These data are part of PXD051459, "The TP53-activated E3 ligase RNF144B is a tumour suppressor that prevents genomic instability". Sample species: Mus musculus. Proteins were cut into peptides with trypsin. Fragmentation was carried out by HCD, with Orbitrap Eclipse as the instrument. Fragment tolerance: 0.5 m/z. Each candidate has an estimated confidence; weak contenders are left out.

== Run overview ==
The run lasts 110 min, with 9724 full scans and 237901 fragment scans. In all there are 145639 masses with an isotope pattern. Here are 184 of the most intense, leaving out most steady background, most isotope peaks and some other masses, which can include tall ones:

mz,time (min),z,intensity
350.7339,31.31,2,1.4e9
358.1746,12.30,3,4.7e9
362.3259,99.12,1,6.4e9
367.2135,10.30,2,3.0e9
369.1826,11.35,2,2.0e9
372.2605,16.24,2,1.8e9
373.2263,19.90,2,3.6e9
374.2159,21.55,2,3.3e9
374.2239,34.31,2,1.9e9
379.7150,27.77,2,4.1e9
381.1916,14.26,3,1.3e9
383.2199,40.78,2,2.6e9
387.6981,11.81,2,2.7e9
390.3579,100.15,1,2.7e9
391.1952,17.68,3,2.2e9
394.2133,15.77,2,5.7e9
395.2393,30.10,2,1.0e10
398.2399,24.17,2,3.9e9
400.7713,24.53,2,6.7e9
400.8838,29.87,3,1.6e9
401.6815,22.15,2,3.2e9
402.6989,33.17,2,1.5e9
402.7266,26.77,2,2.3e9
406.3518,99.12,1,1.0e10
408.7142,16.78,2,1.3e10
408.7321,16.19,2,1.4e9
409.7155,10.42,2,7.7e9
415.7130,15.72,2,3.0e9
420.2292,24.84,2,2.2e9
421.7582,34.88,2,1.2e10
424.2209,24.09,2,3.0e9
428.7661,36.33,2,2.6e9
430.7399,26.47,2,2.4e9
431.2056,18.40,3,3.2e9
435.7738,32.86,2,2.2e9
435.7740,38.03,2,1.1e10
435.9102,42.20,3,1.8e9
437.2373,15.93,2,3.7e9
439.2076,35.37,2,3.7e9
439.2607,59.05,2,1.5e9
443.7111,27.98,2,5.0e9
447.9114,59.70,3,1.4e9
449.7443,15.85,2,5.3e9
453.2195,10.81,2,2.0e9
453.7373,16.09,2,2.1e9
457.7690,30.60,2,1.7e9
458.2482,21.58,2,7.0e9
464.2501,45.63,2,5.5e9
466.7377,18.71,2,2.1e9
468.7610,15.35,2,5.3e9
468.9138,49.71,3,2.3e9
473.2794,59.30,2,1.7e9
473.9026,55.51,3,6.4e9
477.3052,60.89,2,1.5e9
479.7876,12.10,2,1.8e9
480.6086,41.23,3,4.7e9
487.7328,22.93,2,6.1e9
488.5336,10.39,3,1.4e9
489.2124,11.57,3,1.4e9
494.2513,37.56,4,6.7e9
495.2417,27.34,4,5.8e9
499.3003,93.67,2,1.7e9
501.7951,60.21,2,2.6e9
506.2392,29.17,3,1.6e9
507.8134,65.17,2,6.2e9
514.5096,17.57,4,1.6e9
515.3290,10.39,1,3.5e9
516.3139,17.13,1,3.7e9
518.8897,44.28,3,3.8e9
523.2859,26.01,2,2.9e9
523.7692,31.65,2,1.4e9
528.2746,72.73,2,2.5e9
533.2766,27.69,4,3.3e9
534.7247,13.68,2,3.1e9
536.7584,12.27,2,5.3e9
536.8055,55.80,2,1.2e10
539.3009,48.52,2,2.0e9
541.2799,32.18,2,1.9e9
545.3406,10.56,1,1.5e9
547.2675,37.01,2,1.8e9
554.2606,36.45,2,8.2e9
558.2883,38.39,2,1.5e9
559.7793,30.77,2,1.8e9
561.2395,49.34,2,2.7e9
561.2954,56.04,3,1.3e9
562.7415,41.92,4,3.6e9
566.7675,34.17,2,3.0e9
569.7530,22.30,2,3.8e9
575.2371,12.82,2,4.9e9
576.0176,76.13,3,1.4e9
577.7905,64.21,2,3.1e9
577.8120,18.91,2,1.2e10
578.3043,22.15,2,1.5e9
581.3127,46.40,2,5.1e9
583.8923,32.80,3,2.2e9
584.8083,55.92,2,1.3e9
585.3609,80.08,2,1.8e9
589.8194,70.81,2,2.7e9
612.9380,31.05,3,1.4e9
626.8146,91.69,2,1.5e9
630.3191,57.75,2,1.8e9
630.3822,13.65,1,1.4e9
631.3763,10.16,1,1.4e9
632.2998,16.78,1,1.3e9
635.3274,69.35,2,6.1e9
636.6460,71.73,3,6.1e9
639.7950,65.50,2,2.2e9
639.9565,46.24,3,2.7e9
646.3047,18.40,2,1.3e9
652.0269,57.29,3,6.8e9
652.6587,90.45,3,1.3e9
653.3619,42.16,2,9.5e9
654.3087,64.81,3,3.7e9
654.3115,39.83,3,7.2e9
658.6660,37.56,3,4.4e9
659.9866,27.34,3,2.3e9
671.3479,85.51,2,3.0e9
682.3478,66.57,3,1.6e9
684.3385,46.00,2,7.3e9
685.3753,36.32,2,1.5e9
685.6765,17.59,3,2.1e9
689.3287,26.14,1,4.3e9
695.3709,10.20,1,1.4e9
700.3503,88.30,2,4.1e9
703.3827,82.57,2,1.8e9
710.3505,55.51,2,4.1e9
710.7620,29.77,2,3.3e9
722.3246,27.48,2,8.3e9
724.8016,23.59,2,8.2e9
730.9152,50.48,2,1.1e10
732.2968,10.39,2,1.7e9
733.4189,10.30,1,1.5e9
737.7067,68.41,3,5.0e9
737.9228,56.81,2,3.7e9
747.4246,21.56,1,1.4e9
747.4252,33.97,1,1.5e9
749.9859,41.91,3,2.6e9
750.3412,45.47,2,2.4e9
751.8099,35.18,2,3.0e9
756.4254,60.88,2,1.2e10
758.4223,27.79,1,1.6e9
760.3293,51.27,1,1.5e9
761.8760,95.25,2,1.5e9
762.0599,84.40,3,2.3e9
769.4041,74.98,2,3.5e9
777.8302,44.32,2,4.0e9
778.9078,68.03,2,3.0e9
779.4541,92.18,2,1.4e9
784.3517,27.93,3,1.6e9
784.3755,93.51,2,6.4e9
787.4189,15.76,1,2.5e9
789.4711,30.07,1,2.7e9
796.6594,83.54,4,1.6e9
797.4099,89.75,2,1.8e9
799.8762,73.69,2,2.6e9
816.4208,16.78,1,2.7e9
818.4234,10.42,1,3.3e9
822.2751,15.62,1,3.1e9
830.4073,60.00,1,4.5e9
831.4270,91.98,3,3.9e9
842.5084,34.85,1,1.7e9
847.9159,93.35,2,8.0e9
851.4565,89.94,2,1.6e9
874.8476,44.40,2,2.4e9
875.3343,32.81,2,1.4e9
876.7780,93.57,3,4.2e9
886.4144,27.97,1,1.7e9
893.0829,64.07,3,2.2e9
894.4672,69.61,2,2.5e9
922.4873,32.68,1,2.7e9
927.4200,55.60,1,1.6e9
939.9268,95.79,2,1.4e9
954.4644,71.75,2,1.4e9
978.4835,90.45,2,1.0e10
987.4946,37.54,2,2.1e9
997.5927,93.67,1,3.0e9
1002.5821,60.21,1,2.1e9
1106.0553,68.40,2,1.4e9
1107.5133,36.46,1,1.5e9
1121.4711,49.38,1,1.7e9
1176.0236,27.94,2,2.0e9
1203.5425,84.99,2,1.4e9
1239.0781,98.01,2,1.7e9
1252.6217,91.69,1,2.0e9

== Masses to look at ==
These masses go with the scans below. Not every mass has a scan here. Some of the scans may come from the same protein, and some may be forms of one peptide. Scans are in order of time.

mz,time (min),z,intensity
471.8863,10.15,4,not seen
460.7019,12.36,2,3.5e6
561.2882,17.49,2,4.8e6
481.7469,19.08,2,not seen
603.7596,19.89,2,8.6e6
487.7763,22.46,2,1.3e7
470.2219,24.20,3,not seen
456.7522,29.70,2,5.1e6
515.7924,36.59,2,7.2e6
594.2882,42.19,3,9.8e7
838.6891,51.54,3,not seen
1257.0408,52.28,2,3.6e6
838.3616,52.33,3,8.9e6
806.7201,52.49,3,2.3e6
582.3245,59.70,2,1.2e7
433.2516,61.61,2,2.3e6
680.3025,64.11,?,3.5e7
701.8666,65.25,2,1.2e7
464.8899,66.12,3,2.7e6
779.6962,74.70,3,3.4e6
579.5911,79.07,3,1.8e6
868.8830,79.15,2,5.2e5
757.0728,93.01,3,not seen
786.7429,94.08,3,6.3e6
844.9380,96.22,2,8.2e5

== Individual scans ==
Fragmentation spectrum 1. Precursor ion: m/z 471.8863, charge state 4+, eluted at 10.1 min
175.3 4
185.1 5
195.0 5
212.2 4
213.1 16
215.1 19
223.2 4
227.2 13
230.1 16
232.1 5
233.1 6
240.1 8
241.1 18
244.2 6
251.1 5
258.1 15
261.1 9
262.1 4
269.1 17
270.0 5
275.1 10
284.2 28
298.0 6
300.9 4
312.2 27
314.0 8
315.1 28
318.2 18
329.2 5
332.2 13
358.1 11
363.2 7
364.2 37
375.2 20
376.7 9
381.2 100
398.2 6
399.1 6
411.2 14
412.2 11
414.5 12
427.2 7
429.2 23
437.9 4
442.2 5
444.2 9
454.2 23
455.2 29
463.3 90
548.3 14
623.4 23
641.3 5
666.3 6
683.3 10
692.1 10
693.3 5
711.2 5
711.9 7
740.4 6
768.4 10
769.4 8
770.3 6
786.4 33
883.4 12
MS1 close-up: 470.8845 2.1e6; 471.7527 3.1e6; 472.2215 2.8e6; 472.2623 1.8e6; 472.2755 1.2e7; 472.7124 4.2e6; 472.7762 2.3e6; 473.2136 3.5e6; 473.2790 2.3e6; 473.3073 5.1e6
Match: not identified

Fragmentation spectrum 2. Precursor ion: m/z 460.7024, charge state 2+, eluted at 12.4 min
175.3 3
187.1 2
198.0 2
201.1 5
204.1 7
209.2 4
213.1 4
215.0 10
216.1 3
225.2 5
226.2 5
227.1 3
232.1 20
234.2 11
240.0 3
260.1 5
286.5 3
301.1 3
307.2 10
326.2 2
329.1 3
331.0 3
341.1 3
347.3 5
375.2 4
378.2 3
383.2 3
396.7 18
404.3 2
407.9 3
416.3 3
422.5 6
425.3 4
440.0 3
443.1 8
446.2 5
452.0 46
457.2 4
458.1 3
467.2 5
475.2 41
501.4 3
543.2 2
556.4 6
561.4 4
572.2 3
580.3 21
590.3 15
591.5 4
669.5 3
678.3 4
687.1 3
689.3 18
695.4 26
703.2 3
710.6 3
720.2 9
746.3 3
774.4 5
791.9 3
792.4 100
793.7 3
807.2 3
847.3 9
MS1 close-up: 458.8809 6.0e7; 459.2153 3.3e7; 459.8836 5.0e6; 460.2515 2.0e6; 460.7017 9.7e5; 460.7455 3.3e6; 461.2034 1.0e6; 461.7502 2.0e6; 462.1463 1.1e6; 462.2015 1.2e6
Match: AC(+57.02)VDPAC(+57.02)K (high, 99%)
Protein: Transformation/transcription domain-associated protein (Trrap, A0A1D5RLL4)
Annotation:
- 204.1: a2
- 215.0: b2-NH3
- 232.1: b2
- 307.2: y2
- 378.2: y3
- 446.2: b4
- 452.0: p-H2O^2+
- 475.2: y4
- 543.2: b5
- 572.2: y5-H2O
- 590.3: y5
- 689.3: y6
- 774.4: b7

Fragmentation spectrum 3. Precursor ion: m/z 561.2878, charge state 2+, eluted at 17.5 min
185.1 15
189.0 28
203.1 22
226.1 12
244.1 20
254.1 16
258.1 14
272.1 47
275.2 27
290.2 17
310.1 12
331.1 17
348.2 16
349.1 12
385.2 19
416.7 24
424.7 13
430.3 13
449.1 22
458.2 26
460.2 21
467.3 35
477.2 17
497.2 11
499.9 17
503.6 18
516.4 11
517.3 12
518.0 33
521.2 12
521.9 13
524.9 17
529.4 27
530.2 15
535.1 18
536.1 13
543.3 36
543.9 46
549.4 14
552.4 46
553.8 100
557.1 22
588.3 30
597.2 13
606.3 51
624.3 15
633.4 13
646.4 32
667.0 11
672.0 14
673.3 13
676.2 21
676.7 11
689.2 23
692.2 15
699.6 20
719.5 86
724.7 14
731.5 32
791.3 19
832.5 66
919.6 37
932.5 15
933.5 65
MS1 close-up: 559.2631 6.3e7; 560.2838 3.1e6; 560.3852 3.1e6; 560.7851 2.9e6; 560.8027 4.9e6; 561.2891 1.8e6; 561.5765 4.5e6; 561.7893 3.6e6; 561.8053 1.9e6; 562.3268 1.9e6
Match: DSSLLESDKK (high, 99%)
Protein: Nuclear valosin-containing protein-like (Nvl, Q9DBY8)
Annotation:
- 185.1: b2-H2O
- 203.1: b2
- 272.1: b3-H2O
- 275.2: y2
- 290.2: b3
- 385.2: b4-H2O
- 416.7: y7^2+
- 460.2: y4-NH3 or y8^2+
- 477.2: y4
- 516.4: b5
- 552.4: p-H2O^2+
- 606.3: y5
- 719.5: y6
- 832.5: y7
- 919.6: y8

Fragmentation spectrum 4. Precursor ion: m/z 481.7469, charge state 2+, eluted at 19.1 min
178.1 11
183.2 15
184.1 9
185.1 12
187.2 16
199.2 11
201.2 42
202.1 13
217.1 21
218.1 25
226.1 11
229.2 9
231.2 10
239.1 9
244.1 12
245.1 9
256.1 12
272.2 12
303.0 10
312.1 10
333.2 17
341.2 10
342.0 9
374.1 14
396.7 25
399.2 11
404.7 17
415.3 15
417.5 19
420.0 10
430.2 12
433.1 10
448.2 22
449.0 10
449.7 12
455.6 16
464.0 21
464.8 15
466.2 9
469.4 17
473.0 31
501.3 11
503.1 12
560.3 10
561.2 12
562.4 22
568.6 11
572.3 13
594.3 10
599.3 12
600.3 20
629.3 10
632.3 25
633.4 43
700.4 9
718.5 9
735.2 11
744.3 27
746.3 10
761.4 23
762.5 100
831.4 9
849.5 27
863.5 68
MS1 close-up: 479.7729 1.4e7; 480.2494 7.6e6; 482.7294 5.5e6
Match: VTEALDDAK isolated at M+1 (high, 99%)
Protein: DNA excision repair protein ERCC-5 (Ercc5, P35689)
Annotation:
- 183.2: b2-H2O
- 201.2: b2
- 218.1: y2
- 333.2: y3
- 430.2: y4-H2O
- 448.2: y4
- 629.3: b6
- 632.3: y6
- 744.3: b7
- 761.4: y7

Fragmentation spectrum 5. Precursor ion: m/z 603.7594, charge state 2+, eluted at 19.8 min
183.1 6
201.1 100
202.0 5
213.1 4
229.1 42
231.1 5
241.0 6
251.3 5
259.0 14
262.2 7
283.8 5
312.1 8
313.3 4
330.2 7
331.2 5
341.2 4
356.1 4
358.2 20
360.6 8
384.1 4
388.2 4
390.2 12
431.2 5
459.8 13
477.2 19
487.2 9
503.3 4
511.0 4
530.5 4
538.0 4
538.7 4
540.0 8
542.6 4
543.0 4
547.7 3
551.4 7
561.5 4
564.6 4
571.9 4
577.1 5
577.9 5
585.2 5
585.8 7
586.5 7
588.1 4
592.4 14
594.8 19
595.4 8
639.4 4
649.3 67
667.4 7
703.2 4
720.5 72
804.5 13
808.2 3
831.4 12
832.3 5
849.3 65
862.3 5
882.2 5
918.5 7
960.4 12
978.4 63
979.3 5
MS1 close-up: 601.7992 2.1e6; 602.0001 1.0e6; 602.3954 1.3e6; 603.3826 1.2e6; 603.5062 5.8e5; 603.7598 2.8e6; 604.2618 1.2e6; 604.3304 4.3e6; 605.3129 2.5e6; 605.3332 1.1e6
Match: DLEEAGDSGADK (high, 99%)
Protein: Golgi-specific brefeldin A-resistance guanine nucleotide exchange factor 1 (Gbf1, Q6DFZ1)
Annotation:
- 201.1: a2
- 229.1: b2
- 262.2: y2
- 330.2: a3
- 358.2: b3
- 390.2: y4
- 477.2: y5
- 487.2: b4
- 592.4: y6
- 594.8: p-H2O^2+
- 649.3: y7
- 720.5: y8
- 831.4: y9-H2O
- 849.3: y9
- 960.4: y10-H2O
- 978.4: y10
- 979.3: y10 iso1

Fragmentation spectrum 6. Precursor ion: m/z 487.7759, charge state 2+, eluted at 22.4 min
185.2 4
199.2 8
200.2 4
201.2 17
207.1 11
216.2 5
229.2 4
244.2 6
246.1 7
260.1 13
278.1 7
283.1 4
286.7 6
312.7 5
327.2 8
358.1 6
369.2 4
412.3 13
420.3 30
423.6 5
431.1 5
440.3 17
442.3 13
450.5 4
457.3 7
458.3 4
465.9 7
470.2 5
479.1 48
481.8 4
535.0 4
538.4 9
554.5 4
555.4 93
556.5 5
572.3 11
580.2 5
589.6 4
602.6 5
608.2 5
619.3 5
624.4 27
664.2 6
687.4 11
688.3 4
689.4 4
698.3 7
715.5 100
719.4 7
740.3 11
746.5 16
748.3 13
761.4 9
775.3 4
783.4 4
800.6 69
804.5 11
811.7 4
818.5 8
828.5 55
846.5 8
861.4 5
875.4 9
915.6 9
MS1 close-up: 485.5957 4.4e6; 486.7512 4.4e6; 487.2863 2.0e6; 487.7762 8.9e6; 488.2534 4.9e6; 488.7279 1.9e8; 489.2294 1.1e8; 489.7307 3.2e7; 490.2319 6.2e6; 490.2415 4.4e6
Match: RVALDC(+57.02)IK (high, 99%)
Protein: Golgi-specific brefeldin A-resistance guanine nucleotide exchange factor 1 (Gbf1, Q6DFZ1)
Annotation:
- 260.1: y2
- 327.2: b3
- 412.3: a4
- 420.3: y3
- 440.3: b4
- 479.1: p-H2O^2+
- 538.4: b5-NH3
- 555.4: b5
- 556.5: b5 iso1
- 687.4: a6
- 715.5: b6
- 719.4: y6
- 818.5: y7
- 828.5: b7

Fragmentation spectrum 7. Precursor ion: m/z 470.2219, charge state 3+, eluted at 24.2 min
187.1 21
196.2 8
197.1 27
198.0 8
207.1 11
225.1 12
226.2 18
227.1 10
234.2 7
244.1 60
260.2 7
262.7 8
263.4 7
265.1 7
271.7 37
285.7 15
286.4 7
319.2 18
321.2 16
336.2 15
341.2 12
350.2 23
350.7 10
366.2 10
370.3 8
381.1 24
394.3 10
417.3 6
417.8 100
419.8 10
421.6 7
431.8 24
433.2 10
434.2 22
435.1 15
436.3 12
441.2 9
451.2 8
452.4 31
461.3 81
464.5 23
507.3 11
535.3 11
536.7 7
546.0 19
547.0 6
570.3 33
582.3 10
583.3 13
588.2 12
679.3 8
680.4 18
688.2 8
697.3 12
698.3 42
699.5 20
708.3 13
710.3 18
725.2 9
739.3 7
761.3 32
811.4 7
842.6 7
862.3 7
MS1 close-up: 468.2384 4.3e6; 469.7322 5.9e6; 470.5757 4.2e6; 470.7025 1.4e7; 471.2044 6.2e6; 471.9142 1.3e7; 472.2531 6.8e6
Match: ERFHEYLDGDK (high, 99%)
Protein: tRNA-dihydrouridine(47) synthase [NAD(P)(+)]-like (Dus3l, Q91XI1)
Annotation:
- 244.1: y2-H2O
- 265.1: y5-H2O^2+
- 285.7: b4^2+
- 319.2: y3
- 341.2: b5-H2O^2+
- 350.2: b5^2+
- 431.8: b6^2+
- 433.2: b3
- 434.2: y4
- 464.5: p-H2O^3+
- 536.7: b8-H2O^2+
- 546.0: b8^2+
- 570.3: b4
- 710.3: y6
- 862.3: b6

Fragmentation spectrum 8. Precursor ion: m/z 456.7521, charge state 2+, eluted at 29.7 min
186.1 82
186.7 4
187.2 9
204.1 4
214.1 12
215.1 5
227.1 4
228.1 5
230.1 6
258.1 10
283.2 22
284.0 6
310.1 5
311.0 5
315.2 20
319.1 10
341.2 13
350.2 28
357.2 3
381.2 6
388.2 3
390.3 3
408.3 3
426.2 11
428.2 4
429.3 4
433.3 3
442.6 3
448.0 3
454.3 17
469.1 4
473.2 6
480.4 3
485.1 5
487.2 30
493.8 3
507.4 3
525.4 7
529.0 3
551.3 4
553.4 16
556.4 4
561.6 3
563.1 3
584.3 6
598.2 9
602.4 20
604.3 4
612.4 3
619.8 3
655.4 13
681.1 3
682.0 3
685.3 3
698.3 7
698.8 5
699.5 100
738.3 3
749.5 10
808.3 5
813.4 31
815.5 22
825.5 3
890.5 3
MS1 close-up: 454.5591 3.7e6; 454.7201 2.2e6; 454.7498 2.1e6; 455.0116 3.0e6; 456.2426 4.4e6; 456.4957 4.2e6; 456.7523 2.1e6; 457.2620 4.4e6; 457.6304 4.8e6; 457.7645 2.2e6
Match: PC(+57.02)VQLPAK (fairly high, 90%)
Protein: N-alpha-acetyltransferase 16, NatA auxiliary subunit (Naa16, Q9DBB4)
Annotation:
- 230.1: a2
- 258.1: b2
- 315.2: y3
- 357.2: b3
- 428.2: y4
- 485.1: b4
- 556.4: y5
- 598.2: b5
- 655.4: y6
- 815.5: y7

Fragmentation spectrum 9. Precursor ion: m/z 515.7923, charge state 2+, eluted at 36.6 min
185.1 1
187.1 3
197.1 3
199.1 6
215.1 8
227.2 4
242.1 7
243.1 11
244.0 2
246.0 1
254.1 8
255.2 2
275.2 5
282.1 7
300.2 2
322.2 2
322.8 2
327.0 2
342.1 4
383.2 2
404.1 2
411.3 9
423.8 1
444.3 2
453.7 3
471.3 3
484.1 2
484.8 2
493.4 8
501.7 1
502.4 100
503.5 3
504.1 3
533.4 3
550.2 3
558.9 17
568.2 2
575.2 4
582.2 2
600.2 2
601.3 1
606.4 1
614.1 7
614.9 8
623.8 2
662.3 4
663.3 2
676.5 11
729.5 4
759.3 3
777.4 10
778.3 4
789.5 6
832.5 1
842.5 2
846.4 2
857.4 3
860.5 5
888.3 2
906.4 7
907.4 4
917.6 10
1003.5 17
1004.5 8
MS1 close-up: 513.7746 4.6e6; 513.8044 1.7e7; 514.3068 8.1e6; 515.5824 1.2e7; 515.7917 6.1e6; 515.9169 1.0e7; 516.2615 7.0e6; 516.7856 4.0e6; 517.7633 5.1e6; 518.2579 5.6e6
Match: LGALTAEEVK (fairly high, 90%)
Protein: KRR1 small subunit processome component homolog (Krr1, Q8BGA5)
Annotation:
- 242.1: b3
- 676.5: y6
- 789.5: y7
- 842.5: y8-H2O
- 860.5: y8
- 917.6: y9

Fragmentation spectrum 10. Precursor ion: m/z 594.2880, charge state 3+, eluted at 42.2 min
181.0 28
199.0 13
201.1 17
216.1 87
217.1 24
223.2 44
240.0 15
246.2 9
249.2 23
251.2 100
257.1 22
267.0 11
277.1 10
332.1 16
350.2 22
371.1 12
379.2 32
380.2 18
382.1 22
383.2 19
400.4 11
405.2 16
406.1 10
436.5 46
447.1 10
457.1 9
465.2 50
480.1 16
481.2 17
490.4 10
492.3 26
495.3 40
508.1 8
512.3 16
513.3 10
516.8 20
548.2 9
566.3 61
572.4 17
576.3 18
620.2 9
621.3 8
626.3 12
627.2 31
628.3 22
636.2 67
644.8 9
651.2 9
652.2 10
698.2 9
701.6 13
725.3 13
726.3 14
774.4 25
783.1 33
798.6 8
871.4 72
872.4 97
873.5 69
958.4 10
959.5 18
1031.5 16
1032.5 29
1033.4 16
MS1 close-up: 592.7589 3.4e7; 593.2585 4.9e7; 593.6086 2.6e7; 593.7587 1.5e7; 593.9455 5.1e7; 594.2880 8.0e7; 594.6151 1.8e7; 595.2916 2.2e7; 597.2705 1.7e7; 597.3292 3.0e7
Match: SQLYQEC(+57.02)VLAEVEGR (low, 55%) / other (low, 45%)
Protein: Regulator of G-protein signaling 12 (Rgs12, Q8CGE9), if the peptide is right
Annotation:
- 199.0: b2-NH3
- 216.1: b2
- 436.5: y8^2+
- 492.3: b4
- 516.8: y9^2+
- 620.2: b5
- 783.1: y13^2+
- 872.4: y8
- 873.5: y8 iso1
- 1032.5: y9
- 1033.4: y9 iso1

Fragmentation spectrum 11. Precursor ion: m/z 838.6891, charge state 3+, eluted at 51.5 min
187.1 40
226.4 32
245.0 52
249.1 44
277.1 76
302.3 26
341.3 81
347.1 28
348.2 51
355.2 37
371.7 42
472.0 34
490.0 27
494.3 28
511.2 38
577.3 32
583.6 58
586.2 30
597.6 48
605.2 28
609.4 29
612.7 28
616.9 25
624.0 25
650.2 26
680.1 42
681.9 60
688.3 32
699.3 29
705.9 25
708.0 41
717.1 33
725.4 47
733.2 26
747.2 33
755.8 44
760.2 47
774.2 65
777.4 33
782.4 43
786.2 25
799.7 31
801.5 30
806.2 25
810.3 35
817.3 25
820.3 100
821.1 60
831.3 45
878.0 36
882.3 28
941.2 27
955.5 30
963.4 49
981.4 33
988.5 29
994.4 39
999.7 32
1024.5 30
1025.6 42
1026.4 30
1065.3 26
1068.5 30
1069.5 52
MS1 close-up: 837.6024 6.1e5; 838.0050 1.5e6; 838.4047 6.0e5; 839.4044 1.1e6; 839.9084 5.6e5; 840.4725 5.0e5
Match: unidentified

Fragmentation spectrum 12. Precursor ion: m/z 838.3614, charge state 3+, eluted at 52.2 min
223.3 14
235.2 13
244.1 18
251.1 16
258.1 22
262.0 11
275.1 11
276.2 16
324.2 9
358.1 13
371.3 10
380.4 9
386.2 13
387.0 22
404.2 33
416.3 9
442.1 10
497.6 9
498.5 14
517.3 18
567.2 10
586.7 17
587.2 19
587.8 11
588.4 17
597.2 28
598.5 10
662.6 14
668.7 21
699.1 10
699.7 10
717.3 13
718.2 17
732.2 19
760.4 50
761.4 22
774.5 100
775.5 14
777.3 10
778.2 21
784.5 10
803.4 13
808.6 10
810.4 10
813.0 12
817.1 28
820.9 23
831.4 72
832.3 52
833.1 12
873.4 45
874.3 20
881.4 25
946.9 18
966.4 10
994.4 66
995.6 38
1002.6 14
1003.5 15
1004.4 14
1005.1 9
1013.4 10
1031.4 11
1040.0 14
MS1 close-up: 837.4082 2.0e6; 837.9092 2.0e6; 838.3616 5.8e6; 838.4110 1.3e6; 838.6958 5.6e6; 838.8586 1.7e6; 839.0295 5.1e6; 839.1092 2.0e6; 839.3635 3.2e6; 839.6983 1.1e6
Match: HIDC(+57.02)AYAYC(+57.02)NENEVGEAIQEK (high, 99%)
Protein: Aldose reductase-related protein 2 (Akr1b8, P45377)
Annotation:
- 223.3: a2
- 251.1: b2
- 276.2: y2
- 386.2: y3-H2O
- 404.2: y3
- 416.3: b7^2+
- 517.3: y4
- 597.2: b5
- 717.3: y6
- 760.4: b6 or y13^2+
- 774.5: y7
- 775.5: y7 iso1
- 820.9: b13^2+
- 831.4: b7
- 873.4: y8
- 874.3: y8 iso1
- 994.4: b8 or y17^2+
- 1002.6: y9

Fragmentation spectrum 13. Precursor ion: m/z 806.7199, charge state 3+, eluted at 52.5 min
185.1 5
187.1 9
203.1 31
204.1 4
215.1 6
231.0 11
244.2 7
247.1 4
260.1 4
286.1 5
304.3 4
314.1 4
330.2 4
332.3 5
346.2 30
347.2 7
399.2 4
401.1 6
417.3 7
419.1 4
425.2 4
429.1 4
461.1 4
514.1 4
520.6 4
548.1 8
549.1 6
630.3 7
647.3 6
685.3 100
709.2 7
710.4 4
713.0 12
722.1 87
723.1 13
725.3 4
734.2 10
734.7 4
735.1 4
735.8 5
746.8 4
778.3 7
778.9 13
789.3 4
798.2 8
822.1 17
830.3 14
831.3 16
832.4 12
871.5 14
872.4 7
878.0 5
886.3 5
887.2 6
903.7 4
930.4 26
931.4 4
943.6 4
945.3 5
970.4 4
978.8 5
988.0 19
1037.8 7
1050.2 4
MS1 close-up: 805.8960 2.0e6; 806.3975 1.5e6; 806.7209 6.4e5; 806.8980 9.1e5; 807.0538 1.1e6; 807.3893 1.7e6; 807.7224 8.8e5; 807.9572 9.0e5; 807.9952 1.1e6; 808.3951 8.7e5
Match: VMDVDSESLPSSSNVHSVSSNLK (high, 99%)
Protein: DNA excision repair protein ERCC-5 (Ercc5, P35689)
Annotation:
- 203.1: a2
- 231.0: b2
- 260.1: y2
- 346.2: b3
- 461.1: y4
- 548.1: y5
- 713.0: y14-H2O^2+
- 722.1: y14^2+
- 734.2: y7
- 778.9: y15^2+
- 822.1: y16^2+
- 871.5: y8
- 872.4: y8 iso1
- 930.4: y18^2+

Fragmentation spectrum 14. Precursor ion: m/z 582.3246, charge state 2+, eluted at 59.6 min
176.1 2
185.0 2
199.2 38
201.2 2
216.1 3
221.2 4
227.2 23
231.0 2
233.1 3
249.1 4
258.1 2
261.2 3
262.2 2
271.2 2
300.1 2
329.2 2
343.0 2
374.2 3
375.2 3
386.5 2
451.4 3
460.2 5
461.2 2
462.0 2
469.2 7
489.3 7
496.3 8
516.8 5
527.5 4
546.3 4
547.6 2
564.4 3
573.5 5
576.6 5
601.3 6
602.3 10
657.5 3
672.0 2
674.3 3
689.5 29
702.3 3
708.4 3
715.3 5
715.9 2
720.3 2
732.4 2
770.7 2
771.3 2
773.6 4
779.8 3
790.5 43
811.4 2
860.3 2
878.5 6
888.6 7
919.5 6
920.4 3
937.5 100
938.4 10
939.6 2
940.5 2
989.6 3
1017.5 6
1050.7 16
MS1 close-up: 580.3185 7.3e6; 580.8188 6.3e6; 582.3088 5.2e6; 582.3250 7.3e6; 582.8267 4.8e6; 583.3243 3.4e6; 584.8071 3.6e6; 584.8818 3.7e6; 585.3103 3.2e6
Match: ILFTSLNAER (high, 99%)
Protein: Ataxin-10 (Atxn10, P28658)
Annotation:
- 199.2: a2
- 227.2: b2
- 374.2: b3
- 489.3: y4
- 573.5: p-H2O^2+
- 602.3: y5
- 657.5: b6-H2O
- 689.5: y6
- 790.5: y7
- 919.5: y8-H2O
- 920.4: y8-H2O iso1
- 937.5: y8
- 938.4: y8 iso1
- 989.6: b9
- 1050.7: y9

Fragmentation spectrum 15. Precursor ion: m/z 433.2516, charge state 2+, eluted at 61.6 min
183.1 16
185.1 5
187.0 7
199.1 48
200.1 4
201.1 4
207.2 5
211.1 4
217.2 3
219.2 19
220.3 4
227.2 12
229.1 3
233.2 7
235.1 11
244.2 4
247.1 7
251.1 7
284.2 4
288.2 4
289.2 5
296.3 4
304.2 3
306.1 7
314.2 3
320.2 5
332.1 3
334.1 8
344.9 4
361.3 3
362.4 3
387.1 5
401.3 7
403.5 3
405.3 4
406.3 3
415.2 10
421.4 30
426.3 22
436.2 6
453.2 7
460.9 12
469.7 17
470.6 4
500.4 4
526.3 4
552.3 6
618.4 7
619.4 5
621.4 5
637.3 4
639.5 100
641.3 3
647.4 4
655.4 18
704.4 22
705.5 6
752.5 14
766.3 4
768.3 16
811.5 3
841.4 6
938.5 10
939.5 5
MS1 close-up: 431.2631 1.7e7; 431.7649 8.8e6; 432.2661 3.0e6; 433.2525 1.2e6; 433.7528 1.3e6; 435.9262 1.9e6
Match: LISVFMR (high, 98%)
Protein: Transformation/transcription domain-associated protein (Trrap, A0A1D5RLL4)
Annotation:
- 199.1: a2
- 227.2: b2
- 288.2: y2-H2O
- 289.2: y2-NH3
- 296.3: b3-H2O
- 306.1: y2
- 314.2: b3
- 436.2: y3-NH3
- 453.2: y3
- 552.3: y4
- 621.4: y5-H2O
- 639.5: y5
- 752.5: y6

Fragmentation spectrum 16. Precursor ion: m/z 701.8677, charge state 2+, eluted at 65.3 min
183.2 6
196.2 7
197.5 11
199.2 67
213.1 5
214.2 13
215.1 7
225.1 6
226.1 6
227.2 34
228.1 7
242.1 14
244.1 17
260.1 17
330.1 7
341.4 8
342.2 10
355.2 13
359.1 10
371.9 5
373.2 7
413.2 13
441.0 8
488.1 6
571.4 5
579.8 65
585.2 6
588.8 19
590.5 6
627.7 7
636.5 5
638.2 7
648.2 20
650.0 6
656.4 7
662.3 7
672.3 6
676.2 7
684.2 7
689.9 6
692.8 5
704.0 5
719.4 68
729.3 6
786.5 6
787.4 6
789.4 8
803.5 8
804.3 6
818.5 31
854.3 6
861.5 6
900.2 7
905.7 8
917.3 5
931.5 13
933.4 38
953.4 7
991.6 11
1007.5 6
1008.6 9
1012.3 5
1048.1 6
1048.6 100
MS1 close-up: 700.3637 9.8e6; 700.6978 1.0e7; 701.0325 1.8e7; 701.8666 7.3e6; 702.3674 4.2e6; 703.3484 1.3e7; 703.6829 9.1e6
Match: ILQDDVAC(+57.02)DIIK (high, 99%)
Protein: KRR1 small subunit processome component homolog (Krr1, Q8BGA5)
Annotation:
- 199.2: a2
- 227.2: b2
- 242.1: y2-H2O
- 260.1: y2
- 355.2: b3
- 373.2: y3
- 579.8: y10-H2O^2+
- 585.2: b5
- 588.8: y10^2+
- 648.2: y5
- 684.2: b6
- 719.4: y6
- 818.5: y7
- 933.4: y8
- 1012.3: b9-H2O
- 1048.6: y9

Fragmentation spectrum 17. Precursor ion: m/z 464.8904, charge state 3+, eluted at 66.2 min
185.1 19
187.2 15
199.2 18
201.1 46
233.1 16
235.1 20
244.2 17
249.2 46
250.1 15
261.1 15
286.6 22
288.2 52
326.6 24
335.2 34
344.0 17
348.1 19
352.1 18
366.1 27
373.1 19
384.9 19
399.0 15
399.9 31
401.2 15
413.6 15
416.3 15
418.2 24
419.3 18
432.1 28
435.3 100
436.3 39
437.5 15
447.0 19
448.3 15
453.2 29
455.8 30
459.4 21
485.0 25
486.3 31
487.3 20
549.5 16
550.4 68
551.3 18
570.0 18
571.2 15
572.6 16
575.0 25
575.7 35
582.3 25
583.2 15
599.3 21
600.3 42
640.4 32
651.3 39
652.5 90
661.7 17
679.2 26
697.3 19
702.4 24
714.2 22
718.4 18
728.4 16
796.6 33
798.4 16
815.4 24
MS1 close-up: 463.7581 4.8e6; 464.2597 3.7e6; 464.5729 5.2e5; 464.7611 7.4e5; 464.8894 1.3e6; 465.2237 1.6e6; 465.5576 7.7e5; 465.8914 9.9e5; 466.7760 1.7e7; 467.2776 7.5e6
Match: DLHSFNEDFLR (high, 99%)
Protein: N-alpha-acetyltransferase 16, NatA auxiliary subunit (Naa16, Q9DBB4)
Annotation:
- 201.1: a2
- 288.2: y2
- 366.1: b3
- 435.3: y3
- 436.3: y3 iso1
- 453.2: b4
- 550.4: y4
- 551.3: y4 iso1
- 600.3: b5
- 714.2: b6

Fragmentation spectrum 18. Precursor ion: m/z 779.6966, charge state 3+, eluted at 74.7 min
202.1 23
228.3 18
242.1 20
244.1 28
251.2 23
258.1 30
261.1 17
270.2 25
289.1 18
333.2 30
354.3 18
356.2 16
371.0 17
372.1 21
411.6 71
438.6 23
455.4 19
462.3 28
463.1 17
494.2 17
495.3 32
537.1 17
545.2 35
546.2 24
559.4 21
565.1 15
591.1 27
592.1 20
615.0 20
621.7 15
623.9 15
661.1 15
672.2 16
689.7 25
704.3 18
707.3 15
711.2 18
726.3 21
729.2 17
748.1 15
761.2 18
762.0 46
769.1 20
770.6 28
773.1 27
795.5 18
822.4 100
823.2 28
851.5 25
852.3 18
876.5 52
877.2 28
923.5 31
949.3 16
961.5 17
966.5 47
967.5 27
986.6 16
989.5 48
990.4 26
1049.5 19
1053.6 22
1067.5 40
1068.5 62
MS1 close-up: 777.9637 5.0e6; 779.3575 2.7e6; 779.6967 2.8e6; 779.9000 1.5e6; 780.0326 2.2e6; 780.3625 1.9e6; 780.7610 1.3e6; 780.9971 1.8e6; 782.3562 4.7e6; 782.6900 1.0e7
Match: DRLC(+57.02)PSFLQEPATPC(+57.02)AFGDR (high, 99%)
Protein: tRNA-dihydrouridine(47) synthase [NAD(P)(+)]-like (Dus3l, Q91XI1)
Annotation:
- 462.3: y8^2+
- 494.2: y4
- 495.3: b8^2+
- 545.2: b4
- 559.4: b9^2+
- 615.0: b10-H2O^2+
- 623.9: b10^2+
- 822.4: y7
- 876.5: b7
- 923.5: y8
- 961.5: a8
- 989.5: b8
- 990.4: b8 iso1

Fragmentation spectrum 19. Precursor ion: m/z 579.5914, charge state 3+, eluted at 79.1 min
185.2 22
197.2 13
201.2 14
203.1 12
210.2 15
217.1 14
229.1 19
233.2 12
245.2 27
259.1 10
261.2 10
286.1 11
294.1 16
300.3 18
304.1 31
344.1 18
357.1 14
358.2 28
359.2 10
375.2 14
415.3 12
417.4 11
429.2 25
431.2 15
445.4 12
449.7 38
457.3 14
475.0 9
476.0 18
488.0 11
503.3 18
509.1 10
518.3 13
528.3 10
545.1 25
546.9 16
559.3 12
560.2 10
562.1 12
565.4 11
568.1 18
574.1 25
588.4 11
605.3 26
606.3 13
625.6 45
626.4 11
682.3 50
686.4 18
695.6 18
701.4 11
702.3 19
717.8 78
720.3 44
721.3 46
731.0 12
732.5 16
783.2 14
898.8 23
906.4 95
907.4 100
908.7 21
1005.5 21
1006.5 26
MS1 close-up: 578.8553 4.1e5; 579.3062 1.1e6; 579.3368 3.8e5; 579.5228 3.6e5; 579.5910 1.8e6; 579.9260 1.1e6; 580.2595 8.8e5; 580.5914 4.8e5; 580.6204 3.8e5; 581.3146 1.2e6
Match: DGMALDEVWDSSHFK (high, 99%)
Protein: Obscurin-like protein 1 (Obsl1, D3YYU8)
Annotation:
- 286.1: b3-H2O
- 294.1: y2
- 304.1: b3
- 357.1: b4-H2O
- 375.2: b4
- 431.2: y3
- 503.3: y8^2+
- 518.3: y4
- 568.1: y9^2+
- 605.3: y5
- 606.3: y5 iso1
- 625.6: y10^2+
- 682.3: y11^2+
- 702.3: y6-H2O
- 717.8: y12^2+
- 720.3: y6
- 906.4: y7
- 1005.5: y8

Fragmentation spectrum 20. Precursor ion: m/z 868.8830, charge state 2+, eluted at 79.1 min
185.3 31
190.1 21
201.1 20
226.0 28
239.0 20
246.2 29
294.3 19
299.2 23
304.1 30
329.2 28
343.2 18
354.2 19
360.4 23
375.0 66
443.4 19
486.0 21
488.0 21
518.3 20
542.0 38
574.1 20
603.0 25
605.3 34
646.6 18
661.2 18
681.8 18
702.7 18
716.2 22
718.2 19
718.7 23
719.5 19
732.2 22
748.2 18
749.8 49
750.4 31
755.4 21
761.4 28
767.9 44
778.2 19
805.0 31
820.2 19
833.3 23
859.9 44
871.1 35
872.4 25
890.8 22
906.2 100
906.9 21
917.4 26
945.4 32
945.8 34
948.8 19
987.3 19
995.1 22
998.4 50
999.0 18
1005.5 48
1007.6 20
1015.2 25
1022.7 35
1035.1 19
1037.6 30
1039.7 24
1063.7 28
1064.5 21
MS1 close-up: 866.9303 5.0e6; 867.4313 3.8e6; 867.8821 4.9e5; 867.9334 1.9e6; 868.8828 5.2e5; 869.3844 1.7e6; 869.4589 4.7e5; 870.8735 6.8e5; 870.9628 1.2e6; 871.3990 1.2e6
The same neutral mass as scan 19, in a different charge state and at about the same time. Shared peaks include that scan's b3, b4, y2, y4, y5, y7, y8 and y11^2+.
Match: DGMALDEVWDSSHFK (high, 99%)
Protein: Obscurin-like protein 1 (Obsl1, D3YYU8)
Annotation:
- 294.3: y2
- 304.1: b3
- 375.0: b4
- 518.3: y4
- 603.0: b6
- 605.3: y5
- 681.8: y11^2+
- 732.2: b7
- 859.9: p-H2O^2+
- 906.2: y7
- 1005.5: y8

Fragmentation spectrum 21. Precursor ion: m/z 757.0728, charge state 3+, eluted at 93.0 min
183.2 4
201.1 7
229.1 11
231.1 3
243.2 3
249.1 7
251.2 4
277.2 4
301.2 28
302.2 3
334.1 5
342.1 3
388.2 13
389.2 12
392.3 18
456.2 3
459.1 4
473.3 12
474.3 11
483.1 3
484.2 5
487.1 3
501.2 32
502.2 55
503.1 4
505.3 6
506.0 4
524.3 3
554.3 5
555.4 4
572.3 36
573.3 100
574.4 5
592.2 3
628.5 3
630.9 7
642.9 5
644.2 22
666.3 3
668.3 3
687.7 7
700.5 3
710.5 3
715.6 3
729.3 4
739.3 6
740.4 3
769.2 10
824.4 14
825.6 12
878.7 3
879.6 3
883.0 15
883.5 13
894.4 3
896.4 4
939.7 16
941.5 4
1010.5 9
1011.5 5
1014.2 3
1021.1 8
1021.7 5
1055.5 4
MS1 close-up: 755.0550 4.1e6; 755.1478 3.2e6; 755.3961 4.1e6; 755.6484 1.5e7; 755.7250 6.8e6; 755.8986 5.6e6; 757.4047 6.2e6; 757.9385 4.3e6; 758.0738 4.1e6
Match: LDYLDLYLIHWPQGLQPGK (high, 99%)
Protein: Aldose reductase-related protein 2 (Akr1b8, P45377)
Annotation:
- 201.1: a2
- 229.1: b2
- 301.2: y3
- 392.3: b3
- 505.3: b4
- 524.3: y5-H2O
- 769.2: y13^2+
- 824.4: y8
- 883.0: y15^2+
- 896.4: b7
- 939.7: y16^2+
- 1010.5: y9
- 1011.5: y9 iso1
- 1021.1: y17^2+

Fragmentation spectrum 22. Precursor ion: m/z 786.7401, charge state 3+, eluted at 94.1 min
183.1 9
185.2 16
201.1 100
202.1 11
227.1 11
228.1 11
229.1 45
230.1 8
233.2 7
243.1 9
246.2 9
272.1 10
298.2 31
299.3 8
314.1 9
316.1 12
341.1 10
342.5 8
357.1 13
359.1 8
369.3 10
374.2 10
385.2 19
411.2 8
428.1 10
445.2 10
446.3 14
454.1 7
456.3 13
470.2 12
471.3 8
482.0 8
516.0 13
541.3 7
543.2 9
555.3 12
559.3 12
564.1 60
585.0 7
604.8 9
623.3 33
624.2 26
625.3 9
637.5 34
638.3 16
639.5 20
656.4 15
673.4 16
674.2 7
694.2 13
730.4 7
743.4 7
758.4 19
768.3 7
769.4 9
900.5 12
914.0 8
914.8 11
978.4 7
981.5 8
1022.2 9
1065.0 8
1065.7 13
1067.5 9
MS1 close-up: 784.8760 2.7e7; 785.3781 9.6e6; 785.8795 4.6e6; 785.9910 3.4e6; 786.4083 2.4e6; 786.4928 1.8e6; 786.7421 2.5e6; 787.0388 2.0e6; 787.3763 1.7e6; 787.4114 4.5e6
Match: DLSSAEAILALFPEN(+0.98)FHQNLK (medium, 70%) / DLSSAEAILALFPENFHQNLK isolated at M+1 (very low, 5%) / other (very low, 25%)
Protein: COMM domain-containing protein 9 (Commd9, Q8K2Q0), if the peptide is right
Annotation for the first candidate:
- 201.1: a2
- 229.1: b2
- 298.2: b3-H2O
- 316.1: b3
- 374.2: y3
- 385.2: b4-H2O
- 446.3: a5
- 456.3: b5-H2O
- 516.0: y8^2+
- 543.2: b11^2+
- 564.1: y9^2+
- 637.5: y10^2+
- 639.5: y5
- 730.4: y12^2+
- 768.3: y6-H2O
- 769.4: b8-H2O or y6-NH3
- 900.5: b9
- 978.4: y17^2+
- 1022.2: y18^2+
- 1065.7: y19^2+

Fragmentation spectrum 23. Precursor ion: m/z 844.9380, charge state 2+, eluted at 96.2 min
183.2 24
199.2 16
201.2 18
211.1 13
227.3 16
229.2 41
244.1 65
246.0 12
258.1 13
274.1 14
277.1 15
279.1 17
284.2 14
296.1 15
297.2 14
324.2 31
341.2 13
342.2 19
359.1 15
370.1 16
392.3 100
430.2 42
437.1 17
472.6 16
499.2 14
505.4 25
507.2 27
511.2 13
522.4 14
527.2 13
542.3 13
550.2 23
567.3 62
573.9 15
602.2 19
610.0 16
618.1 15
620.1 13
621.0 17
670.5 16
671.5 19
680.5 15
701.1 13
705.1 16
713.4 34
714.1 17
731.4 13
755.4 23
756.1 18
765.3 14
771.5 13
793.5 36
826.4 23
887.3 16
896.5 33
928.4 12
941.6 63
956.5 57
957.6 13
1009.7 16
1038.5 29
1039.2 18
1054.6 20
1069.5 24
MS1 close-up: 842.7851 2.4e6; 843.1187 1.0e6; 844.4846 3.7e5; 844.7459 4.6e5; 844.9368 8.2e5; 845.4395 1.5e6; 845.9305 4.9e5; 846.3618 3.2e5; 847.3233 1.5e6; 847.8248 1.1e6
Against scan 21, this peptide measures about 580.34 Da lighter. The peaks in common include that scan's b2, b3, b4 and b7. Shifted by that mass: that scan's y8 to 244.1 (y2 here), y9 to 430.2 (y3 here).
Match: LDYLDLYLIHWPQ (high, 99%)
Protein: Aldose reductase-related protein 2 (Akr1b8, P45377)
Annotation:
- 201.2: a2
- 211.1: b2-H2O
- 229.2: b2
- 244.1: y2
- 392.3: b3
- 430.2: y3
- 505.4: b4
- 567.3: y4
- 602.2: b5-H2O
- 680.5: y5
- 793.5: y6
- 896.5: b7
- 956.5: y7
- 957.6: y7 iso1
- 1009.7: b8
- 1069.5: y8

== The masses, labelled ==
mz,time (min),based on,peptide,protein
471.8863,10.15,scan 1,unknown,-
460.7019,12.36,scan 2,AC(+57.02)VDPAC(+57.02)K,Trrap
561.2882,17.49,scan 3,DSSLLESDKK,Nvl
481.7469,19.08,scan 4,VTEALDDAK isolated at M+1,Ercc5
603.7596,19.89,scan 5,DLEEAGDSGADK,Gbf1
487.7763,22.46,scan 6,RVALDC(+57.02)IK,Gbf1
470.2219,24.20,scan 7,ERFHEYLDGDK,Dus3l
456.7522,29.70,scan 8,PC(+57.02)VQLPAK,Naa16
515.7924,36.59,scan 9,LGALTAEEVK,Krr1
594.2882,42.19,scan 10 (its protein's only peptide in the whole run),SQLYQEC(+57.02)VLAEVEGR (uncertain),"Rgs12, if the peptide is right (rests on one peptide)"
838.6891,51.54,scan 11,unknown,-
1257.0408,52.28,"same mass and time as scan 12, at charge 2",HIDC(+57.02)AYAYC(+57.02)NENEVGEAIQEK,Akr1b8
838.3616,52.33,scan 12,HIDC(+57.02)AYAYC(+57.02)NENEVGEAIQEK,Akr1b8
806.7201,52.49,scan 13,VMDVDSESLPSSSNVHSVSSNLK,Ercc5
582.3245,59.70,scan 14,ILFTSLNAER,Atxn10
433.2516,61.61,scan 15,LISVFMR,Trrap
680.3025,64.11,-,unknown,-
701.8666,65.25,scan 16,ILQDDVAC(+57.02)DIIK,Krr1
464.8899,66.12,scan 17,DLHSFNEDFLR,Naa16
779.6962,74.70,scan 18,DRLC(+57.02)PSFLQEPATPC(+57.02)AFGDR,Dus3l
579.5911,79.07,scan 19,DGMALDEVWDSSHFK,Obsl1
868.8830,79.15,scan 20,DGMALDEVWDSSHFK,Obsl1
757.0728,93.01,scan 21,LDYLDLYLIHWPQGLQPGK,Akr1b8
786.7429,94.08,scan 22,DLSSAEAILALFPEN(+0.98)FHQNLK (uncertain),"Commd9, if the peptide is right"
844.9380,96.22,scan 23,LDYLDLYLIHWPQ,Akr1b8

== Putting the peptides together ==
- Scans 2 and 15: 2 peptides of Transformation/transcription domain-associated protein (Trrap, A0A1D5RLL4). These scans cover residues 1874-1881 and 2288-2294 of its 3859 residues.
- Scans 4 and 13: 2 peptides of DNA excision repair protein ERCC-5 (Ercc5, P35689). These scans cover residues 300-322 and 1036-1044 of its 1170 residues.
- Scans 5 and 6: 2 peptides of Golgi-specific brefeldin A-resistance guanine nucleotide exchange factor 1 (Gbf1, Q6DFZ1). These scans cover residues 663-674 and 1105-1112 of its 1861 residues.
- Scans 7 and 18: 2 peptides of tRNA-dihydrouridine(47) synthase [NAD(P)(+)]-like (Dus3l, Q91XI1). These scans cover residues 35-45 and 110-129 of its 637 residues.
- Scans 8 and 17: 2 peptides of N-alpha-acetyltransferase 16, NatA auxiliary subunit (Naa16, Q9DBB4). These scans cover residues 2-9 and 745-755 of its 864 residues.
- Scans 9 and 16: 2 peptides of KRR1 small subunit processome component homolog (Krr1, Q8BGA5). These scans cover residues 134-145 and 357-366 of its 380 residues.
- Scans 12, 21 and 23: 3 peptides of Aldose reductase-related protein 2 (Akr1b8, P45377). These scans cover residues 42-62 and 102-120 of its 316 residues.